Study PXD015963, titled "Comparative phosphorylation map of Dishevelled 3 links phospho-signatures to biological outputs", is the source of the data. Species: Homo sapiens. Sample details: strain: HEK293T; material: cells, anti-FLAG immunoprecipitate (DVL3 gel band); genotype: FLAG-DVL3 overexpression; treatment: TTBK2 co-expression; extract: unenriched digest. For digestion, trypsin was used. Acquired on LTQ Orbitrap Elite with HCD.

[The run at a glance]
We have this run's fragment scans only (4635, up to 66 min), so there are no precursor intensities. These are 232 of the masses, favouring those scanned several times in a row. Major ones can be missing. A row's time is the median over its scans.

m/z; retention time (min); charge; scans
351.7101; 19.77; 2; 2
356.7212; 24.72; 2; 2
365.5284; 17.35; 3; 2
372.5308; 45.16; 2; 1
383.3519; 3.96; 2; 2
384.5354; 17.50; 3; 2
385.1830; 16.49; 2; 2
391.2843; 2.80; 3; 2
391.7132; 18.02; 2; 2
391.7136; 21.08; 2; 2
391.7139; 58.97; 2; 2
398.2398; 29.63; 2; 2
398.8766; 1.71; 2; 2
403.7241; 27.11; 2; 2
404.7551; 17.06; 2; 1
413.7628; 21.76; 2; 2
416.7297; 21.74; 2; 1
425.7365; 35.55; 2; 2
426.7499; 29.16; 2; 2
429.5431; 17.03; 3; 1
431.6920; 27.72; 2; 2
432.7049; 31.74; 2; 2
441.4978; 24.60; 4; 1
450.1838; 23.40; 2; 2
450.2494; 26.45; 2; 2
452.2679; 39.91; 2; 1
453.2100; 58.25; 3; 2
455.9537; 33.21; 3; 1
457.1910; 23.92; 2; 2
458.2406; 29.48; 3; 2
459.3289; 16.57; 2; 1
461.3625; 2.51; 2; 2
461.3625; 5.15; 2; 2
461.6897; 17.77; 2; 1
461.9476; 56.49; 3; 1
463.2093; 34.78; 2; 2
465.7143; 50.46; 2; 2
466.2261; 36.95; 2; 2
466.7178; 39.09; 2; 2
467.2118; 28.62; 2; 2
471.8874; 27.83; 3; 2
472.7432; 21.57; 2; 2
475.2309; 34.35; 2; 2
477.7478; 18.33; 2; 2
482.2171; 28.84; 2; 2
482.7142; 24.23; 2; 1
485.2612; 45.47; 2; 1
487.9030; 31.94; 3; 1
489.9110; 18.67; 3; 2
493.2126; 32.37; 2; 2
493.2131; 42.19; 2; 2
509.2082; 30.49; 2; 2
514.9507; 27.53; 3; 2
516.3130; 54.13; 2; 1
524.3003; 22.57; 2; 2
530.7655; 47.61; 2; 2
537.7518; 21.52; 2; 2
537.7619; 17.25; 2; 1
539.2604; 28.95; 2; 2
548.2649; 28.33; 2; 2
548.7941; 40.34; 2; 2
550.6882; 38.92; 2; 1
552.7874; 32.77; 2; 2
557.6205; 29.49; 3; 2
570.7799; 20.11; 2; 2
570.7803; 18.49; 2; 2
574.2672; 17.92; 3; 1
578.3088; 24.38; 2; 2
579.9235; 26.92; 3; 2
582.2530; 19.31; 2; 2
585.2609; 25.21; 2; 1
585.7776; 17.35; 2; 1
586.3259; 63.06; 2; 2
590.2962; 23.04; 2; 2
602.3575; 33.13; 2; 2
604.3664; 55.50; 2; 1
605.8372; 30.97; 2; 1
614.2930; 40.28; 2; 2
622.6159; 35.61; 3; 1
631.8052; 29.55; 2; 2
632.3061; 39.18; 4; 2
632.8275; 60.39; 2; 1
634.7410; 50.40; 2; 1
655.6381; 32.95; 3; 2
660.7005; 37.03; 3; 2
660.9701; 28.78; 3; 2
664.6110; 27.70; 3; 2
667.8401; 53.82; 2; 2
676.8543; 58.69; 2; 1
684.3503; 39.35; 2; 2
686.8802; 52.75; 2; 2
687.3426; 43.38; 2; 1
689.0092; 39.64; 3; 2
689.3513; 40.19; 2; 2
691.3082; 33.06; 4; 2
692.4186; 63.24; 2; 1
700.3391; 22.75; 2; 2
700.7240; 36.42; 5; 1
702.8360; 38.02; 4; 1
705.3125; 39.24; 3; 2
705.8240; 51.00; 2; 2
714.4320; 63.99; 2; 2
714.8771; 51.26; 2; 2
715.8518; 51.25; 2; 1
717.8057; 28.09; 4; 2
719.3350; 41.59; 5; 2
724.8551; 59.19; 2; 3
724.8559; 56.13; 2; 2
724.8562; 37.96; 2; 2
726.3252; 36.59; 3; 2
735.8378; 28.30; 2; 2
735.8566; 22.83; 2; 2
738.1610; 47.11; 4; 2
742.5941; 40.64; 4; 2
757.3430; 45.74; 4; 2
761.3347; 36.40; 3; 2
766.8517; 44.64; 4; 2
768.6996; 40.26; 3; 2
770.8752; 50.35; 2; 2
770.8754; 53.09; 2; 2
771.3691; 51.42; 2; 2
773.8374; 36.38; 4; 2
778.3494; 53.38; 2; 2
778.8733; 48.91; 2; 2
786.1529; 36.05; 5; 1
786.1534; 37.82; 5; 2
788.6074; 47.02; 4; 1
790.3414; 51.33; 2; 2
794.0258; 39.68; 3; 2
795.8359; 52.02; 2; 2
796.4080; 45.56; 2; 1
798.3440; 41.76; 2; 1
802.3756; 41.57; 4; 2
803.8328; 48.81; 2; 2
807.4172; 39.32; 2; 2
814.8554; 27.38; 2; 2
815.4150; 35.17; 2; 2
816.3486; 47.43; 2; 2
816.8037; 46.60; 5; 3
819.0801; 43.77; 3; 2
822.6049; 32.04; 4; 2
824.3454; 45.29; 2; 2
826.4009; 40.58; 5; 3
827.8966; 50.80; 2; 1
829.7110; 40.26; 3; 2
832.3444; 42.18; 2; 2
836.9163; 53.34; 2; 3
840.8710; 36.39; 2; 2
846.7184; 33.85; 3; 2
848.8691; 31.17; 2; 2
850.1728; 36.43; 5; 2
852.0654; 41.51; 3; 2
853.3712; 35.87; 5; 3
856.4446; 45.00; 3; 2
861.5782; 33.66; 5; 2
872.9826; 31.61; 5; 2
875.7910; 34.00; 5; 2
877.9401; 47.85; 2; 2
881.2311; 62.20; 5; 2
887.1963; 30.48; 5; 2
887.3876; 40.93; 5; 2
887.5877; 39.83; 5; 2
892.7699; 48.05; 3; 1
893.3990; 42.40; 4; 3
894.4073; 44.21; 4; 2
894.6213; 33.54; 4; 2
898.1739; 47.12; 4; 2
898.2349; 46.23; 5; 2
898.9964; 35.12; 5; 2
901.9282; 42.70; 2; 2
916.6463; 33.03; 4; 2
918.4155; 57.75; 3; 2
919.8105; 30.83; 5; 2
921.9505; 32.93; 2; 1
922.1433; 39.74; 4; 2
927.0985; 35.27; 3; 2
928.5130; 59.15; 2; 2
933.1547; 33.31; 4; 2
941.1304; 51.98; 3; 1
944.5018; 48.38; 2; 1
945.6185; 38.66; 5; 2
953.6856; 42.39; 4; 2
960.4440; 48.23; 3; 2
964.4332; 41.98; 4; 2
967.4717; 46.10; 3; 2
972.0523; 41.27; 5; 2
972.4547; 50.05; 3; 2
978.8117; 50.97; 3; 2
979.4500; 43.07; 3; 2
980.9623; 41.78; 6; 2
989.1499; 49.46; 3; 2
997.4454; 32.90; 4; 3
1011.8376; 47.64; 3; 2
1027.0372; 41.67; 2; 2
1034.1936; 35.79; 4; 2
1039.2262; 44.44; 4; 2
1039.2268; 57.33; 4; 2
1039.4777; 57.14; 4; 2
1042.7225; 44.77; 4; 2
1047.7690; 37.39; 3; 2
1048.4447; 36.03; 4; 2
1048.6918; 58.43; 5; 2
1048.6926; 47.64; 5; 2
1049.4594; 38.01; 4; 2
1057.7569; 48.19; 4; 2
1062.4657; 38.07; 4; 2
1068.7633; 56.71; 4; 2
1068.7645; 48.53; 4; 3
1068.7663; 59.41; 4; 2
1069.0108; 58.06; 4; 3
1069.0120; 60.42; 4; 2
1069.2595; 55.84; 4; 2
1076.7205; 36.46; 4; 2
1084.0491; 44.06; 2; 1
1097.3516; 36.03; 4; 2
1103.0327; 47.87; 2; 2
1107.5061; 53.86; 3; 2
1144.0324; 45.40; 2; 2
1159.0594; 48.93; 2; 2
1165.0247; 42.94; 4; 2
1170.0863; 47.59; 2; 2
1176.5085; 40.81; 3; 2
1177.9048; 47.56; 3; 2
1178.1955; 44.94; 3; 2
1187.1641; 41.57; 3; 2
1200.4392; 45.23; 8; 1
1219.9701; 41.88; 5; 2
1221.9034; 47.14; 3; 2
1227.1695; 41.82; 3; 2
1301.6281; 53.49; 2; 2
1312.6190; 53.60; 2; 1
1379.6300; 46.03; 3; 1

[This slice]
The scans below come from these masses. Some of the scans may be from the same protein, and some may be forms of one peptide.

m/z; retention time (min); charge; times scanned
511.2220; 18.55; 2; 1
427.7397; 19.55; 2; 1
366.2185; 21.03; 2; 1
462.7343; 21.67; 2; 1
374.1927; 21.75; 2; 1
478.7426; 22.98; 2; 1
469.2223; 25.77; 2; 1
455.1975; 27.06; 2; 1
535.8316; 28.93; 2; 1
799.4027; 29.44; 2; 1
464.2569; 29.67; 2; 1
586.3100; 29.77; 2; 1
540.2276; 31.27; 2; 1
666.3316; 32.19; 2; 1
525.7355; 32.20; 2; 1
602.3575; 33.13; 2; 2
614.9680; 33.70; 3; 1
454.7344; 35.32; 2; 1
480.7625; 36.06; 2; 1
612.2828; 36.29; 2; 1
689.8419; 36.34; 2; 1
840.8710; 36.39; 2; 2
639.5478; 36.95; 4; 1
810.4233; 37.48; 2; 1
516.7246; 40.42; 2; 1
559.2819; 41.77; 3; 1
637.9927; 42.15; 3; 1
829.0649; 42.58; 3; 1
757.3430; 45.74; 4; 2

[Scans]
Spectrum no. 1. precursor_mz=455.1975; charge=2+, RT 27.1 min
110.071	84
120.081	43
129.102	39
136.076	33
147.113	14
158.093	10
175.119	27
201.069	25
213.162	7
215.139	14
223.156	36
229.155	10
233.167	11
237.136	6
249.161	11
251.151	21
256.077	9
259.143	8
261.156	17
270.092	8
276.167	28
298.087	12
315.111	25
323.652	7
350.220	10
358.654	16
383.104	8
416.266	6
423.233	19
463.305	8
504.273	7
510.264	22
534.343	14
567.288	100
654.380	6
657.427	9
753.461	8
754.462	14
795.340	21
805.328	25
Rank 1: NC[+125.0477]GSFTR, probability 90%
Interpreted peaks:
175.12 → y_1
276.17 → y_2
423.23 → y_3
510.26 → y_4
567.29 → y_5
795.34 → y_6
158.09 → y_1-NH3
259.14 → y_2-NH3
383.10 → b_3-NH3
315.11 → a_2
120.08 → imm F

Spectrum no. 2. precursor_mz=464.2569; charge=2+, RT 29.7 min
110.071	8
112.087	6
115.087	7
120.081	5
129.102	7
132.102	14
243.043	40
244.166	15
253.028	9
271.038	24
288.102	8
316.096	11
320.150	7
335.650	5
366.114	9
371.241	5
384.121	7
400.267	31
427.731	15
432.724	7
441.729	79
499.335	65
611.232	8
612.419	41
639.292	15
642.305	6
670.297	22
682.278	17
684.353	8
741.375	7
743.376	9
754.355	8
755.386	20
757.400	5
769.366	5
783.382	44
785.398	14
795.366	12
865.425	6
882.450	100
Rank 1: C[+125.0477]SLVRPK, probability 70%; something unlisted, probability 30%
Interpreted peaks:
244.17 → y_2
400.27 → y_3
499.34 → y_4
612.42 → y_5
316.10 → b_2
684.35 → b_5
129.10 → y_1-H2O
288.10 → a_2
112.09 → imm R-NH3

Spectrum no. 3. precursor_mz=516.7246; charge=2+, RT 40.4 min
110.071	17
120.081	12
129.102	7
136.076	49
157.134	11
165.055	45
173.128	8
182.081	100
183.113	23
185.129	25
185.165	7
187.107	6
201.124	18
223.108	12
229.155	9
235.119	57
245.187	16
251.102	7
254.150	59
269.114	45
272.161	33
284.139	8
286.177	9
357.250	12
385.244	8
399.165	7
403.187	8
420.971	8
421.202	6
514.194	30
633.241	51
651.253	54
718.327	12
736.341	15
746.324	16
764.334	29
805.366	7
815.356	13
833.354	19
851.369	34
Rank 1: HPWDDISY, probability 99%
Interpreted peaks:
182.08 → y_1
269.11 → y_2
235.12 → b_2
421.20 → b_3
651.25 → b_5
764.33 → b_6
851.37 → b_7
251.10 → y_2-H2O
403.19 → b_3-H2O
633.24 → b_5-H2O
746.32 → b_6-H2O
833.35 → b_7-H2O
736.34 → a_6
173.13 → internal IS-CO
183.11 → internal IS-H2O
201.12 → internal IS
284.14 → internal PW
399.17 → internal PWD
514.19 → internal PWDD
110.07 → imm H
136.08 → imm Y

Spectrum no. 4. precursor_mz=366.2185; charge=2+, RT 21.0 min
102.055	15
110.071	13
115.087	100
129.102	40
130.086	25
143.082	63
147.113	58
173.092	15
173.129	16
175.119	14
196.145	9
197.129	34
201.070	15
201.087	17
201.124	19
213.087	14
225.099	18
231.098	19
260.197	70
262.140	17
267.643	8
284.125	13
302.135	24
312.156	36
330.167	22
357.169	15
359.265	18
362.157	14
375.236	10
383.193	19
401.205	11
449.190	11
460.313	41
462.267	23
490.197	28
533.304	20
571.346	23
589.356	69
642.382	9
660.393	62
Rank 1: AAETVLK, probability 99%
Interpreted peaks:
147.11 → y_1
260.20 → y_2
359.27 → y_3
460.31 → y_4
589.36 → y_5
660.39 → y_6
143.08 → b_2
129.10 → y_1-H2O
130.09 → y_1-NH3
571.35 → y_5-H2O
642.38 → y_6-H2O
115.09 → a_2
173.09 → internal AE-CO
173.13 → internal TV-CO
201.09 → internal AE
201.12 → internal TV
213.09 → internal ET-H2O
231.10 → internal ET
284.13 → internal AET-H2O
302.14 → internal AET
312.16 → internal ETV-H2O
330.17 → internal ETV
401.21 → internal AETV
102.06 → imm E

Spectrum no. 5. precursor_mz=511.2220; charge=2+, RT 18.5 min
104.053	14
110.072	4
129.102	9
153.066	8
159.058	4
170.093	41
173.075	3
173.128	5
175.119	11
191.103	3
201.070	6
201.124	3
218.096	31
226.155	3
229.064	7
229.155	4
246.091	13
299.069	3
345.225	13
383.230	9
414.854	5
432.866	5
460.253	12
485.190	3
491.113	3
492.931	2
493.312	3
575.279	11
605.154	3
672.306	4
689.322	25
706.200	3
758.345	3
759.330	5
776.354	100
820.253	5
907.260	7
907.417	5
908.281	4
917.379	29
Rank 1: NMSNDDAVR, probability 99%
Interpreted peaks:
175.12 → y_1
345.23 → y_3
460.25 → y_4
575.28 → y_5
689.32 → y_6
776.35 → y_7
246.09 → b_2
758.35 → y_7-H2O
759.33 → y_7-NH3
229.06 → b_2-NH3
218.10 → a_2
104.05 → imm M

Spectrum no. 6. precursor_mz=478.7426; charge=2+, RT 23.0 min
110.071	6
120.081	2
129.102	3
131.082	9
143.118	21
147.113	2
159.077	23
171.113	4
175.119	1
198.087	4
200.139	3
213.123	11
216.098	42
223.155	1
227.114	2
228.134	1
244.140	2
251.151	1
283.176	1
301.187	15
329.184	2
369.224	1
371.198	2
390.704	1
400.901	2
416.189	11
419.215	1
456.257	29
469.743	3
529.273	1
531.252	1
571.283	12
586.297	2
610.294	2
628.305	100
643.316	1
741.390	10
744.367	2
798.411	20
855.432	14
Rank 1: TGGIGDSRPP, probability 99%
Interpreted peaks:
213.12 → y_2
369.22 → y_3
456.26 → y_4
571.28 → y_5
628.31 → y_6
741.39 → y_7
371.20 → y_7(2+)
798.41 → y_8
855.43 → y_9
159.08 → b_2
216.10 → b_3
329.18 → b_4
744.37 → b_8
610.29 → y_6-H2O
390.70 → y_8-H2O(2+)
419.22 → y_9-H2O(2+)
198.09 → b_3-H2O
131.08 → a_2
301.19 → a_4
469.74 → precursor-H2O(2+)
143.12 → internal GI-CO
171.11 → internal GI
228.13 → internal GGI
244.14 → internal SR
416.19 → internal GDSR

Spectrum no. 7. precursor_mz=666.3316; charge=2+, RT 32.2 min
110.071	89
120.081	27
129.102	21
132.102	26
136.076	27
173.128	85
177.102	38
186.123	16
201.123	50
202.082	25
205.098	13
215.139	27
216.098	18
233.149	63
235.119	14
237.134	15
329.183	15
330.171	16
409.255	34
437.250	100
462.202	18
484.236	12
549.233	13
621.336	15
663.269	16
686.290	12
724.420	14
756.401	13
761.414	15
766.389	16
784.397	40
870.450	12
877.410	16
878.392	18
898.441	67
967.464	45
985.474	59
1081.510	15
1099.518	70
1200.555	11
Rank 1: SIVHPSYNSNTL, probability 99%
Interpreted peaks:
132.10 → y_1
233.15 → y_2
201.12 → b_2
437.25 → b_4
621.34 → b_6
784.40 → b_7
898.44 → b_8
985.47 → b_9
1099.52 → b_10
1200.56 → b_11
215.14 → y_2-H2O
329.18 → y_3-H2O
877.41 → y_8-H2O
878.39 → y_8-NH3
766.39 → b_7-H2O
967.46 → b_9-H2O
484.24 → b_9-H2O(2+)
1081.51 → b_10-H2O
173.13 → a_2
409.26 → a_4
756.40 → a_7
870.45 → a_8
202.08 → internal NS
216.10 → internal NT
235.12 → internal HP
237.13 → internal VH
549.23 → internal PSYNS
663.27 → internal PSYNSN
110.07 → imm H
136.08 → imm Y

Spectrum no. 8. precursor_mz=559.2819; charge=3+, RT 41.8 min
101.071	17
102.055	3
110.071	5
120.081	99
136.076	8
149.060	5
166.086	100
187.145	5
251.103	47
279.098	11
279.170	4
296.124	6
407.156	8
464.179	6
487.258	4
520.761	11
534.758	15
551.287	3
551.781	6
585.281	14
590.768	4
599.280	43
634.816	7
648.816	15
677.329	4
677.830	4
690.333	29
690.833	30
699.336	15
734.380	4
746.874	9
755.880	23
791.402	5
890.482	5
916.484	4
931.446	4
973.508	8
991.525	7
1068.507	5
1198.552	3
Rank 1: DYQGPLKEHEVTIF, probability 99%
Interpreted peaks:
166.09 → y_1
279.17 → y_2
279.10 → b_2
407.16 → b_3
464.18 → b_4
931.45 → b_8
1068.51 → b_9
534.76 → b_9(2+)
599.28 → b_10(2+)
648.82 → b_11(2+)
699.34 → b_12(2+)
755.88 → b_13(2+)
590.77 → b_10-NH3(2+)
690.33 → b_12-H2O(2+)
690.83 → b_12-NH3(2+)
746.87 → b_13-H2O(2+)
251.10 → a_2
734.38 → internal PLKEHE
101.07 → imm Q
102.06 → imm E
110.07 → imm H
120.08 → imm F
136.08 → imm Y

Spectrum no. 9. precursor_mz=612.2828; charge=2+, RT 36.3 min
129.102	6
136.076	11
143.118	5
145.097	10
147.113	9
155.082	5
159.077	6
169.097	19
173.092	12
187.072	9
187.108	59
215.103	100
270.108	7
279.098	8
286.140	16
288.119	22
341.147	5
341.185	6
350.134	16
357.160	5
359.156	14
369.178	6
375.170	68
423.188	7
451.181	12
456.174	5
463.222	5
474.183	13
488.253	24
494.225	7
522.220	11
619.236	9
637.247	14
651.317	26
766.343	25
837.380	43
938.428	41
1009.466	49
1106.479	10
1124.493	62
Rank 1: VDATADYIC[+125.0477]K, probability 90%
Interpreted peaks:
147.11 → y_1
375.17 → y_2
488.25 → y_3
651.32 → y_4
766.34 → y_5
837.38 → y_6
938.43 → y_7
1009.47 → y_8
1124.49 → y_9
215.10 → b_2
286.14 → b_3
129.10 → y_1-H2O
357.16 → y_2-H2O
1106.48 → y_9-H2O
369.18 → b_4-H2O
187.11 → a_2
145.10 → internal AT-CO
155.08 → internal AT-H2O
159.08 → internal DA-CO
173.09 → internal AT
187.07 → internal DA
270.11 → internal DAT-H2O
279.10 → internal DY
288.12 → internal DAT
350.13 → internal ADY
359.16 → internal DATA
451.18 → internal TADY
463.22 → internal ADYI
136.08 → imm Y

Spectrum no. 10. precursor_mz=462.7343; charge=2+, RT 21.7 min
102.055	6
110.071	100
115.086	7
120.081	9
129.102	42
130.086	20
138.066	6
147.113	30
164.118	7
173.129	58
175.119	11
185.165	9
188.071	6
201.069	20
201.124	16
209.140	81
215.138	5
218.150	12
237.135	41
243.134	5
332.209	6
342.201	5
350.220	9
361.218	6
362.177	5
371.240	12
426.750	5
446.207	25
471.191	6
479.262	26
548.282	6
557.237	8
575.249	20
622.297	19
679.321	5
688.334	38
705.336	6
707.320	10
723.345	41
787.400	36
Rank 1: HVIEC[+125.0477]AK, probability 90%
Interpreted peaks:
147.11 → y_1
218.15 → y_2
446.21 → y_3
575.25 → y_4
688.33 → y_5
787.40 → y_6
237.14 → b_2
350.22 → b_3
479.26 → b_4
707.32 → b_5
129.10 → y_1-H2O
130.09 → y_1-NH3
201.12 → y_2-NH3
557.24 → y_4-H2O
332.21 → b_3-H2O
209.14 → a_2
679.32 → a_5
215.14 → internal IE-CO
243.13 → internal IE
342.20 → internal VIE
471.19 → internal IEC[+125.0477]
102.06 → imm E
110.07 → imm H

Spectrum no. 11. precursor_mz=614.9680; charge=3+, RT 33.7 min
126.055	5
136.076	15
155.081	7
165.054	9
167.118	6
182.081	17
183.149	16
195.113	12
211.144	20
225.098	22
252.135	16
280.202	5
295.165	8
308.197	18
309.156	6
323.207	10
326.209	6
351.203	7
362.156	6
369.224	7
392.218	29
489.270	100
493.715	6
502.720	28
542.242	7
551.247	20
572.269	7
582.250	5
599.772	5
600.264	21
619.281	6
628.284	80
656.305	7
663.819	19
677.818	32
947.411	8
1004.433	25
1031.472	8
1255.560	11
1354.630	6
Rank 1: SHHTHPSYGPPGVPPLY, probability 99%
Interpreted peaks:
182.08 → y_1
295.17 → y_2
392.22 → y_3
489.27 → y_4
225.10 → b_2
362.16 → b_3
600.26 → b_5
947.41 → b_8
1004.43 → b_9
502.72 → b_9(2+)
551.25 → b_10(2+)
599.77 → b_11(2+)
1255.56 → b_12
628.28 → b_12(2+)
1354.63 → b_13
677.82 → b_13(2+)
582.25 → b_5-H2O
493.72 → b_9-H2O(2+)
542.24 → b_10-H2O(2+)
619.28 → b_12-H2O(2+)
572.27 → a_5
155.08 → internal GP
167.12 → internal PP-CO
183.15 → internal PL-CO
195.11 → internal PP
211.14 → internal PL
252.14 → internal GPP
308.20 → internal PPL
309.16 → internal GPPG
351.20 → internal PPGV
136.08 → imm Y

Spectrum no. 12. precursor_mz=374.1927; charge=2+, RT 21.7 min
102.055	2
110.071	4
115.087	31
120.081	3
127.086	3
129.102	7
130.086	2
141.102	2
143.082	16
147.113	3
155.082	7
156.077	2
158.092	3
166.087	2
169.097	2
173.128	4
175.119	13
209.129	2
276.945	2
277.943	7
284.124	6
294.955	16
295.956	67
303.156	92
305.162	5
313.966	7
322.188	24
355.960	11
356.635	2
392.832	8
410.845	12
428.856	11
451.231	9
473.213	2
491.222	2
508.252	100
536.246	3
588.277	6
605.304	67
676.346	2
Rank 1: AAPGEFR, probability 99%
Interpreted peaks:
175.12 → y_1
322.19 → y_2
451.23 → y_3
508.25 → y_4
605.30 → y_5
303.16 → y_5(2+)
676.35 → y_6
143.08 → b_2
158.09 → y_1-NH3
305.16 → y_2-NH3
491.22 → y_4-NH3
588.28 → y_5-NH3
115.09 → a_2
127.09 → internal PG-CO
141.10 → internal AP-CO
155.08 → internal PG
169.10 → internal AP
284.12 → internal PGE
102.06 → imm E
120.08 → imm F

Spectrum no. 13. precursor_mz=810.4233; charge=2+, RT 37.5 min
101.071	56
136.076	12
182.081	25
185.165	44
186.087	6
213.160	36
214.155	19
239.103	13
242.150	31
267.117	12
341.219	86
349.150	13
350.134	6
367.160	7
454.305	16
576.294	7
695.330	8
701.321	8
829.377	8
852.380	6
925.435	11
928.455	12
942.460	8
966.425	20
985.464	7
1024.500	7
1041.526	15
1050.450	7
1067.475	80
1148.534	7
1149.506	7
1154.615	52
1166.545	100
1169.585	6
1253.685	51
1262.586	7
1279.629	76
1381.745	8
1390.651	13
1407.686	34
Rank 1: VLQIVTNRDDVQGY, probability 99%
Interpreted peaks:
182.08 → y_1
239.10 → y_2
367.16 → y_3
852.38 → y_7
966.43 → y_8
1067.48 → y_9
1166.55 → y_10
1279.63 → y_11
1407.69 → y_12
213.16 → b_2
341.22 → b_3
454.31 → b_4
1154.62 → b_10
1253.69 → b_11
1381.75 → b_12
349.15 → y_3-H2O
350.13 → y_3-NH3
1050.45 → y_9-NH3
1148.53 → y_10-H2O
1390.65 → y_12-NH3
185.17 → a_2
186.09 → internal QG
214.16 → internal LQ-CO
242.15 → internal LQ
101.07 → imm Q
136.08 → imm Y

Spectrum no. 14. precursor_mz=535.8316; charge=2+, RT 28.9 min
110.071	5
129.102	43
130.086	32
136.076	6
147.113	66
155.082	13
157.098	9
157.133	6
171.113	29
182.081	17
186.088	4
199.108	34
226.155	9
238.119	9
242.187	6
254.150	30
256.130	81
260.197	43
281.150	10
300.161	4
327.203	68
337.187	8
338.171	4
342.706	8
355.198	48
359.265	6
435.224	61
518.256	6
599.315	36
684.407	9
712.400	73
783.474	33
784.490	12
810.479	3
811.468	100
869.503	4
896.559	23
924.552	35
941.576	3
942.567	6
Rank 1: AIREEIVLK, probability 98%
Interpreted peaks:
147.11 → y_1
260.20 → y_2
359.27 → y_3
599.32 → b_5
300.16 → b_5(2+)
712.40 → b_6
811.47 → b_7
924.55 → b_8
129.10 → y_1-H2O
130.09 → y_1-NH3
242.19 → y_2-H2O
869.50 → y_7-NH3
157.13 → a_2
684.41 → a_6
783.47 → a_7
896.56 → a_8

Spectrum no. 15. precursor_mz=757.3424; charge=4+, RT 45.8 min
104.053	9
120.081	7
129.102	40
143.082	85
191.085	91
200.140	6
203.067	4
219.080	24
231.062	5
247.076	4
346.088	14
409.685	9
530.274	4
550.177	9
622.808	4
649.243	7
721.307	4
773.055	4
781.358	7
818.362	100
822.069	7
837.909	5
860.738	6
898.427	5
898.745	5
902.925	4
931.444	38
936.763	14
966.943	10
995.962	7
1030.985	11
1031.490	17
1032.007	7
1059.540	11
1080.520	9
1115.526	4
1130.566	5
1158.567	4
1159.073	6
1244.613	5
Rank 1: SMDDDFGVVKEEISDDNAKLPC[+125.0477]FNGR, probability 90%
Interpreted peaks:
721.31 → y_5
818.36 → y_6
409.69 → y_6(2+)
931.44 → y_7
1059.54 → y_8
530.27 → y_8(2+)
1130.57 → y_9
1244.61 → y_10
622.81 → y_10(2+)
781.36 → y_13(2+)
837.91 → y_14(2+)
966.94 → y_16(2+)
1030.99 → y_17(2+)
1080.52 → y_18(2+)
1158.57 → y_20(2+)
898.43 → y_23(3+)
936.76 → y_24(3+)
219.08 → b_2
191.09 → a_2
200.14 → internal AK
203.07 → internal SD
231.06 → internal DD
247.08 → internal MD
346.09 → internal DDD
104.05 → imm M
120.08 → imm F
1031.49 → y_17(2+) iso1
1159.07 → y_20(2+) iso1

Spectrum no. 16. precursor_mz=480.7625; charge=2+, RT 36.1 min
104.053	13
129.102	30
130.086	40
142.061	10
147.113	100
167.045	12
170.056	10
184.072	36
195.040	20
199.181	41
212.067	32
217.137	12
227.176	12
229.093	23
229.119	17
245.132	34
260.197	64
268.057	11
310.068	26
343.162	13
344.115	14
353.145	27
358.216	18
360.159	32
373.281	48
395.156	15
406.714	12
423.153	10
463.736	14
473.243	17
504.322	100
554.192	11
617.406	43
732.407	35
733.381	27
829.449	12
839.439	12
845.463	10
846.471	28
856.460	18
Rank 1: NNDIMLIK, probability 99%
Interpreted peaks:
147.11 → y_1
260.20 → y_2
373.28 → y_3
504.32 → y_4
617.41 → y_5
846.47 → y_7
229.09 → b_2
129.10 → y_1-H2O
130.09 → y_1-NH3
829.45 → y_7-NH3
212.07 → b_2-NH3
199.18 → internal LI-CO
217.14 → internal IM-CO
227.18 → internal LI
229.12 → internal DI
245.13 → internal IM
343.16 → internal NDI
358.22 → internal IML
360.16 → internal DIM
473.24 → internal DIML
104.05 → imm M

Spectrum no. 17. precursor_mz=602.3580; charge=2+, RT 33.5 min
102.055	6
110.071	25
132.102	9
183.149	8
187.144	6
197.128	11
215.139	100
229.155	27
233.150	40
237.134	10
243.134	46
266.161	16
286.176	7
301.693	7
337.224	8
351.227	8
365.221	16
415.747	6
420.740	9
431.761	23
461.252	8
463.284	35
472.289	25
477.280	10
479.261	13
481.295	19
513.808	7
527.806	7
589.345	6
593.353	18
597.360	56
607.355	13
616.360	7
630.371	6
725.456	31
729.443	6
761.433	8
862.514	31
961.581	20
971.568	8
Rank 1: EIVHKPGPITL, probability 99%
Interpreted peaks:
132.10 → y_1
233.15 → y_2
597.36 → y_6
725.46 → y_7
862.51 → y_8
431.76 → y_8(2+)
961.58 → y_9
481.30 → y_9(2+)
243.13 → b_2
479.26 → b_4
607.36 → b_5
761.43 → b_7
971.57 → b_9
472.29 → y_9-H2O(2+)
461.25 → b_4-H2O
589.35 → b_5-H2O
420.74 → b_8-H2O(2+)
477.28 → b_9-H2O(2+)
527.81 → b_10-H2O(2+)
102.06 → a_1
215.14 → a_2
593.35 → precursor-H2O(2+)
237.13 → internal VH
266.16 → internal HK
110.07 → imm H

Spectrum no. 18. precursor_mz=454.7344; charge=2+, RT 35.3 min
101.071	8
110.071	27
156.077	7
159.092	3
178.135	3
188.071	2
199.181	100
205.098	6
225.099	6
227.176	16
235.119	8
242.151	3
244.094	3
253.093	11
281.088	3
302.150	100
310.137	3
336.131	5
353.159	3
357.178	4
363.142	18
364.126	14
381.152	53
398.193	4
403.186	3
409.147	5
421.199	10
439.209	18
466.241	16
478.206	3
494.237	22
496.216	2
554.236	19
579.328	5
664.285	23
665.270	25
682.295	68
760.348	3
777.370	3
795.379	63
Rank 1: LLQDHPW, probability 99%
Interpreted peaks:
205.10 → y_1
302.15 → y_2
439.21 → y_3
554.24 → y_4
682.30 → y_5
795.38 → y_6
398.19 → y_6(2+)
227.18 → b_2
421.20 → y_3-H2O
664.29 → y_5-H2O
665.27 → y_5-NH3
777.37 → y_6-H2O
199.18 → a_2
225.10 → internal DH-CO
235.12 → internal HP
242.15 → internal LQ
244.09 → internal QD
253.09 → internal DH
357.18 → internal LQD
381.15 → internal QDH
478.21 → internal QDHP
494.24 → internal LQDH
101.07 → imm Q
110.07 → imm H
159.09 → imm W

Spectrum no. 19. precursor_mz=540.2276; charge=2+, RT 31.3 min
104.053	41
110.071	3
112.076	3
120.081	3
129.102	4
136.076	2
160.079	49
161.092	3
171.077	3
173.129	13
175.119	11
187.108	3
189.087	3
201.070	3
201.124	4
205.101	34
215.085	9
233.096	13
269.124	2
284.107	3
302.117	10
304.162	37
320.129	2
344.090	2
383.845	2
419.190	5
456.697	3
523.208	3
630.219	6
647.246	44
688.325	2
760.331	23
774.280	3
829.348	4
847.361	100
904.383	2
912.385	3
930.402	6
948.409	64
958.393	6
Rank 1: MTSIC[+125.0477]DER, probability 90%
Interpreted peaks:
175.12 → y_1
304.16 → y_2
419.19 → y_3
647.25 → y_4
760.33 → y_5
847.36 → y_6
948.41 → y_7
233.10 → b_2
320.13 → b_3
630.22 → y_4-NH3
829.35 → y_6-H2O
930.40 → y_7-H2O
215.09 → b_2-H2O
302.12 → b_3-H2O
205.10 → a_2
161.09 → internal TS-CO
171.08 → internal TS-H2O
173.13 → internal SI-CO
189.09 → internal TS
201.12 → internal SI
344.09 → internal C[+125.0477]D
104.05 → imm M

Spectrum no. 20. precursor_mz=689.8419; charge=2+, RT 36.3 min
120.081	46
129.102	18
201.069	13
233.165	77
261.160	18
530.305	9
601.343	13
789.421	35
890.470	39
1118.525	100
Rank 1: FIC[+125.0477]TTSAIQNR, probability 90%
Interpreted peaks:
530.31 → y_4
601.34 → y_5
789.42 → y_7
890.47 → y_8
1118.53 → y_9
261.16 → b_2
233.17 → a_2
120.08 → imm F

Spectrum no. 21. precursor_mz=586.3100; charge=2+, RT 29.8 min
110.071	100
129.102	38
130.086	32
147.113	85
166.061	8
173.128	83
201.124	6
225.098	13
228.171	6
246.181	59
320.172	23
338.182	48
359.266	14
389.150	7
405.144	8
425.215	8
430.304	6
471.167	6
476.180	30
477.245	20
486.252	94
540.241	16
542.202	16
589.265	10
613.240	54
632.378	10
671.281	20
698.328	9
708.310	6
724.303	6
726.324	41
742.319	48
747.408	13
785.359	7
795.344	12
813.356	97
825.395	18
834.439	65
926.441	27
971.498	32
Rank 1: SIHSDMAAIVK, probability 99%
Interpreted peaks:
147.11 → y_1
246.18 → y_2
359.27 → y_3
430.30 → y_4
632.38 → y_6
747.41 → y_7
834.44 → y_8
971.50 → y_9
486.25 → y_9(2+)
201.12 → b_2
338.18 → b_3
425.22 → b_4
540.24 → b_5
671.28 → b_6
742.32 → b_7
813.36 → b_8
926.44 → b_9
129.10 → y_1-H2O
130.09 → y_1-NH3
228.17 → y_2-H2O
477.25 → y_9-H2O(2+)
320.17 → b_3-H2O
724.30 → b_7-H2O
795.34 → b_8-H2O
173.13 → a_2
785.36 → a_8
225.10 → internal HS
389.15 → internal DMAA
405.14 → internal SDMA
471.17 → internal HSDM
110.07 → imm H

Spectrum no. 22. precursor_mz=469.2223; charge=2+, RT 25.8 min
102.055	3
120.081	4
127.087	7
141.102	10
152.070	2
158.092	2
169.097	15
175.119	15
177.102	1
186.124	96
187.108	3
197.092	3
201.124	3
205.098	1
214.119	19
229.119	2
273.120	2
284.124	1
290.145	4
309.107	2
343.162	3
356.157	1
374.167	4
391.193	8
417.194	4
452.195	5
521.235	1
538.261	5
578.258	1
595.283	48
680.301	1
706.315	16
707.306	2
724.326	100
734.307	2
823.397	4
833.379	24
Rank 1: NVEGFTDR, probability 99%
Interpreted peaks:
175.12 → y_1
290.15 → y_2
391.19 → y_3
538.26 → y_4
595.28 → y_5
724.33 → y_6
823.40 → y_7
214.12 → b_2
343.16 → b_3
158.09 → y_1-NH3
273.12 → y_2-NH3
374.17 → y_3-NH3
521.24 → y_4-NH3
578.26 → y_5-NH3
706.32 → y_6-H2O
707.31 → y_6-NH3
197.09 → b_2-NH3
186.12 → a_2
177.10 → internal GF-CO
201.12 → internal VE-CO
205.10 → internal GF
229.12 → internal VE
102.06 → imm E
120.08 → imm F

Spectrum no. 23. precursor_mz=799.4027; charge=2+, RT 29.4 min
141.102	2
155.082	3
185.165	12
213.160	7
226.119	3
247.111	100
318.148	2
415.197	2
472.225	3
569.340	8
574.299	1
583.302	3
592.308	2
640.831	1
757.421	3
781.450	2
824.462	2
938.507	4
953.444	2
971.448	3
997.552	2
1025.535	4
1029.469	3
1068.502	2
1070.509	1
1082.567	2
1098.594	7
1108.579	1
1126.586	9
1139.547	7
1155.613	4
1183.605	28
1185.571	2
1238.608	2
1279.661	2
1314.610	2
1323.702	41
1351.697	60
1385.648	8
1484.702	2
Rank 1: IVAERPGTNSTGPAPM, probability 99%
Interpreted peaks:
247.11 → y_2
318.15 → y_3
415.20 → y_4
472.23 → y_5
1029.47 → y_11
1185.57 → y_12
1314.61 → y_13
1385.65 → y_14
213.16 → b_2
569.34 → b_5
824.46 → b_8
938.51 → b_9
1025.54 → b_10
1126.59 → b_11
1183.61 → b_12
592.31 → b_12(2+)
640.83 → b_13(2+)
1351.70 → b_14
1108.58 → b_11-H2O
583.30 → b_12-H2O(2+)
185.17 → a_2
1098.59 → a_11
1155.61 → a_12
1323.70 → a_14
155.08 → internal PG
226.12 → internal GPA

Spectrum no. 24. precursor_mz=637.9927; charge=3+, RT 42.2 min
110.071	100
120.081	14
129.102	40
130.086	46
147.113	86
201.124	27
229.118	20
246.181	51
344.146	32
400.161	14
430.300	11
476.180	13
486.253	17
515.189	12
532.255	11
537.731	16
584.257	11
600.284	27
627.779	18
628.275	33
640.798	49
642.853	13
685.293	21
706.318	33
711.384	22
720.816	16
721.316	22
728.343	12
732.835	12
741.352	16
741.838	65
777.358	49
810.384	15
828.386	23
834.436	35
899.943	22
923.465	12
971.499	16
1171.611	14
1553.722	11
Compared with scan 21, this peptide measures about 740.35 Da heavier. Shared peaks include scan 21's y_1, y_2, y_4, y_8, y_9 and y_9(2+). Moved by the same mass: that scan's b_8 to 1553.72 (b_14 here).
Rank 1: LDDFHLSIHSDMAAIVK, probability 99%
Interpreted peaks:
147.11 → y_1
246.18 → y_2
430.30 → y_4
834.44 → y_8
971.50 → y_9
486.25 → y_9(2+)
1171.61 → y_11
642.85 → y_12(2+)
711.38 → y_13(2+)
899.94 → y_16(2+)
229.12 → b_2
344.15 → b_3
628.28 → b_5
741.35 → b_6
828.39 → b_7
640.80 → b_11(2+)
706.32 → b_12(2+)
741.84 → b_13(2+)
1553.72 → b_14
777.36 → b_14(2+)
129.10 → y_1-H2O
130.09 → y_1-NH3
810.38 → b_7-H2O
923.47 → b_8-H2O
732.84 → b_13-H2O(2+)
201.12 → a_2
400.16 → internal DFH
515.19 → internal DDFH
110.07 → imm H
120.08 → imm F

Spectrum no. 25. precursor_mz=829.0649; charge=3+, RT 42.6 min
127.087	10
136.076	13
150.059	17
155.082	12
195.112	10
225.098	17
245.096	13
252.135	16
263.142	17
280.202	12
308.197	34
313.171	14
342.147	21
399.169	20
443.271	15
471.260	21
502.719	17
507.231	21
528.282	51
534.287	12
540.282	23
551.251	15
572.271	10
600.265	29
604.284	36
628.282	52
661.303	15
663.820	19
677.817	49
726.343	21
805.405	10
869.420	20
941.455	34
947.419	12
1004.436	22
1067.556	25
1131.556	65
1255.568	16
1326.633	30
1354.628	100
Relative to scan 11, this peptide measures about 642.29 Da heavier. Shared peaks include scan 11's b_8, b_9, b_9(2+), b_10(2+), b_12, b_12(2+), b_13 and b_13(2+). Shifted by that mass: that scan's y_4 to 1131.56 (y_10 here).
Rank 1: SHHTHPSYGPPGVPPLYGPPM(+15.99)LM, probability 95%
Interpreted peaks:
150.06 → y_1
263.14 → y_2
507.23 → y_4
604.28 → y_5
661.30 → y_6
1131.56 → y_10
225.10 → b_2
600.27 → b_5
947.42 → b_8
1004.44 → b_9
502.72 → b_9(2+)
551.25 → b_10(2+)
1255.57 → b_12
628.28 → b_12(2+)
1354.63 → b_13
677.82 → b_13(2+)
726.34 → b_14(2+)
941.46 → b_18(2+)
540.28 → y_5-CH4SO
1067.56 → y_10-CH4SO
572.27 → a_5
1326.63 → a_13
127.09 → internal GP-CO
155.08 → internal GP
195.11 → internal PP
245.10 → internal PM(+15.99)
252.14 → internal GPP
308.20 → internal PPL
342.15 → internal PPM(+15.99)
399.17 → internal GPPM(+15.99)
471.26 → internal PPLY
528.28 → internal PPLYG
136.08 → imm Y

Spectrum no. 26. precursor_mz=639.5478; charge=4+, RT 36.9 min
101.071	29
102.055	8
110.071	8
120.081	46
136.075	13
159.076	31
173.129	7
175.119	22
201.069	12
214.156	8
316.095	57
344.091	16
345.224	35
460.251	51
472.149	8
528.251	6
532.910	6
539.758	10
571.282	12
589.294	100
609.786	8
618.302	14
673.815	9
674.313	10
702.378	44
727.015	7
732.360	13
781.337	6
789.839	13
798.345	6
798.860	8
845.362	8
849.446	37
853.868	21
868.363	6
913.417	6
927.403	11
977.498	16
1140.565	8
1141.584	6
Rank 1: DC[+125.0477]QLNAHKDHQYQFLEDAVR, probability 90%
Interpreted peaks:
175.12 → y_1
345.22 → y_3
460.25 → y_4
589.29 → y_5
702.38 → y_6
849.45 → y_7
977.50 → y_8
1140.57 → y_9
344.09 → b_2
472.15 → b_3
789.84 → b_12(2+)
853.87 → b_13(2+)
927.40 → b_14(2+)
571.28 → y_5-H2O
845.36 → b_13-NH3(2+)
316.10 → a_2
101.07 → imm Q
102.06 → imm E
110.07 → imm H
120.08 → imm F
136.08 → imm Y

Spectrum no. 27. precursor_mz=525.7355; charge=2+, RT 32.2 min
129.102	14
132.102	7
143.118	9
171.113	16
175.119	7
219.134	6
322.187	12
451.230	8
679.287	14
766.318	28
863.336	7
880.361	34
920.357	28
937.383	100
Rank 1: LGNSC[+125.0477]EFR, probability 90%
Interpreted peaks:
175.12 → y_1
322.19 → y_2
451.23 → y_3
679.29 → y_4
766.32 → y_5
880.36 → y_6
937.38 → y_7
171.11 → b_2
863.34 → y_6-NH3
920.36 → y_7-NH3
143.12 → a_2

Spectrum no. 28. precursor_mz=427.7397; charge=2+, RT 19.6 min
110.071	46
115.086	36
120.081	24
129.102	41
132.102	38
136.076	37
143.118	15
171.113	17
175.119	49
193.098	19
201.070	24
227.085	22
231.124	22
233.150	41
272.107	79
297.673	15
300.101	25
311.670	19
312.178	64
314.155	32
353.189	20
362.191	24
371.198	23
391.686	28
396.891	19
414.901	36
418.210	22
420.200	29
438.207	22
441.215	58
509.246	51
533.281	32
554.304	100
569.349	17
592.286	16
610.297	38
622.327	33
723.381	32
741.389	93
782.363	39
Rank 1: LGDKHATL, probability 98%
Interpreted peaks:
132.10 → y_1
233.15 → y_2
741.39 → y_7
371.20 → y_7(2+)
171.11 → b_2
622.33 → b_6
311.67 → b_6(2+)
723.38 → b_7
362.19 → b_7(2+)
533.28 → b_5-H2O
353.19 → b_7-H2O(2+)
143.12 → a_2
438.21 → internal GDKH
110.07 → imm H

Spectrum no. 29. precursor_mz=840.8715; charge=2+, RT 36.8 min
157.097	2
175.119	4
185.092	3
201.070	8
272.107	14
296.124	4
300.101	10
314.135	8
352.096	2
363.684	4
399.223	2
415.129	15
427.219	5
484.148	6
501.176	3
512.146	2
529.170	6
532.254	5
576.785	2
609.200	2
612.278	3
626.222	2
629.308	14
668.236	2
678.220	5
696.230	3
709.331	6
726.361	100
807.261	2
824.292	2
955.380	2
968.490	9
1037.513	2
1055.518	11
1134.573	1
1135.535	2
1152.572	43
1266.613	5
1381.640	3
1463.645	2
Rank 1: C[+125.0477]ADNPSELPPPMER, probability 90%
Interpreted peaks:
175.12 → y_1
532.25 → y_4
629.31 → y_5
726.36 → y_6
968.49 → y_8
1055.52 → y_9
1152.57 → y_10
576.79 → y_10(2+)
1266.61 → y_11
1381.64 → y_12
300.10 → b_2
415.13 → b_3
529.17 → b_4
626.22 → b_5
955.38 → b_8
612.28 → y_5-NH3
709.33 → y_6-NH3
1037.51 → y_9-H2O
1135.54 → y_10-NH3
512.15 → b_4-NH3
609.20 → b_5-NH3
696.23 → b_6-NH3
824.29 → b_7-H2O
201.07 → a_1
272.11 → a_2
501.18 → a_4
157.10 → internal PS-CO
185.09 → internal PS
296.12 → internal PSE-H2O
314.14 → internal PSE
427.22 → internal PSEL

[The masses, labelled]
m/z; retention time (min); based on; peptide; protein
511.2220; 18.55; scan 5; NMSNDDAVR; DVL3 (or a close relative)
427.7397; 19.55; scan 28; LGDKHATL; TRIM28
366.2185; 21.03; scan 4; AAETVLK; MARS1
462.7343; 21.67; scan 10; HVIEC[+125.0477]AK; MSH2
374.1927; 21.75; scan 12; AAPGEFR; ADAR
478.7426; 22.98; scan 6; TGGIGDSRPP; DVL3 (or a close relative)
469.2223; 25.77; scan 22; NVEGFTDR; DVL3
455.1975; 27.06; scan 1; NC[+125.0477]GSFTR; ACLY
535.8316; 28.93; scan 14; AIREEIVLK; AP2A1
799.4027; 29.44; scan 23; IVAERPGTNSTGPAPM; TRIM28
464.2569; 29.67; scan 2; C[+125.0477]SLVRPK (uncertain); MCM3, if the peptide is right
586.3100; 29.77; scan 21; SIHSDMAAIVK; DVL3
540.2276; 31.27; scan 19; MTSIC[+125.0477]DER; ACLY
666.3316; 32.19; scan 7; SIVHPSYNSNTL; PRSS1 of Bos taurus, a contaminant
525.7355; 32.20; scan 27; LGNSC[+125.0477]EFR; ADAR
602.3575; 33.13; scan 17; EIVHKPGPITL; DVL3
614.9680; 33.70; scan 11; SHHTHPSYGPPGVPPLY; DVL3
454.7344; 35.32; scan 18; LLQDHPW; ACLY
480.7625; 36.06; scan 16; NNDIMLIK; PRSS1 of Bos taurus (or a close relative), a contaminant
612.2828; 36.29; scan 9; VDATADYIC[+125.0477]K; ACLY
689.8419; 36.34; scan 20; FIC[+125.0477]TTSAIQNR; ACLY
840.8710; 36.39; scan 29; C[+125.0477]ADNPSELPPPMER; DVL3
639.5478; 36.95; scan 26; DC[+125.0477]QLNAHKDHQYQFLEDAVR; TRIM28
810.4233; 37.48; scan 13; VLQIVTNRDDVQGY; AP2A1
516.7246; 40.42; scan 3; HPWDDISY; ACLY
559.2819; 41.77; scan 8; DYQGPLKEHEVTIF; ACLY
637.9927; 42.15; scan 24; LDDFHLSIHSDMAAIVK; DVL3
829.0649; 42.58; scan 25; SHHTHPSYGPPGVPPLYGPPM(+15.99)LM; DVL3
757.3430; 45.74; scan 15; SMDDDFGVVKEEISDDNAKLPC[+125.0477]FNGR; DVL3

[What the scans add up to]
- Scans 1, 3, 8, 9, 18, 19 and 20: 7 peptides of ATP-citrate synthase (ACLY, P53396). These scans cover residues 18-28, 43-49, 221-230, 363-376, 841-848, 1039-1045 and 1086-1093 of its 1101 residues.
- Scans 5, 6, 11, 15, 17, 21, 22, 24, 25 and 29: 10 peptides of Segment polarity protein dishevelled homolog DVL-3 (DVL3, Q92997). These scans cover residues 48-73, 92-115, 309-317, 321-331, 401-417, 454-461 and 646-668 of its 716 residues. 2 of the peptides could also come from a close relative.
- Scans 7 and 16: 2 peptides of Serine protease 1 (PRSS1, P00760, Bos taurus), a common contaminant. These scans cover residues 93-112 of its 246 residues. 1 of the peptides could also come from a close relative.
- Scans 12 and 27: 2 peptides of Double-stranded RNA-specific adenosine deaminase (ADAR, P55265). These scans cover residues 468-474 and 626-633 of its 1226 residues.
- Scans 13 and 14: 2 peptides of AP-2 complex subunit alpha-1 (AP2A1, O95782). These scans cover residues 419-427 and 465-478 of its 977 residues.
- Scans 23, 26 and 28: 3 peptides of Transcription intermediary factor 1-beta (TRIM28, Q13263). These scans cover residues 231-250, 263-270 and 408-423 of its 835 residues.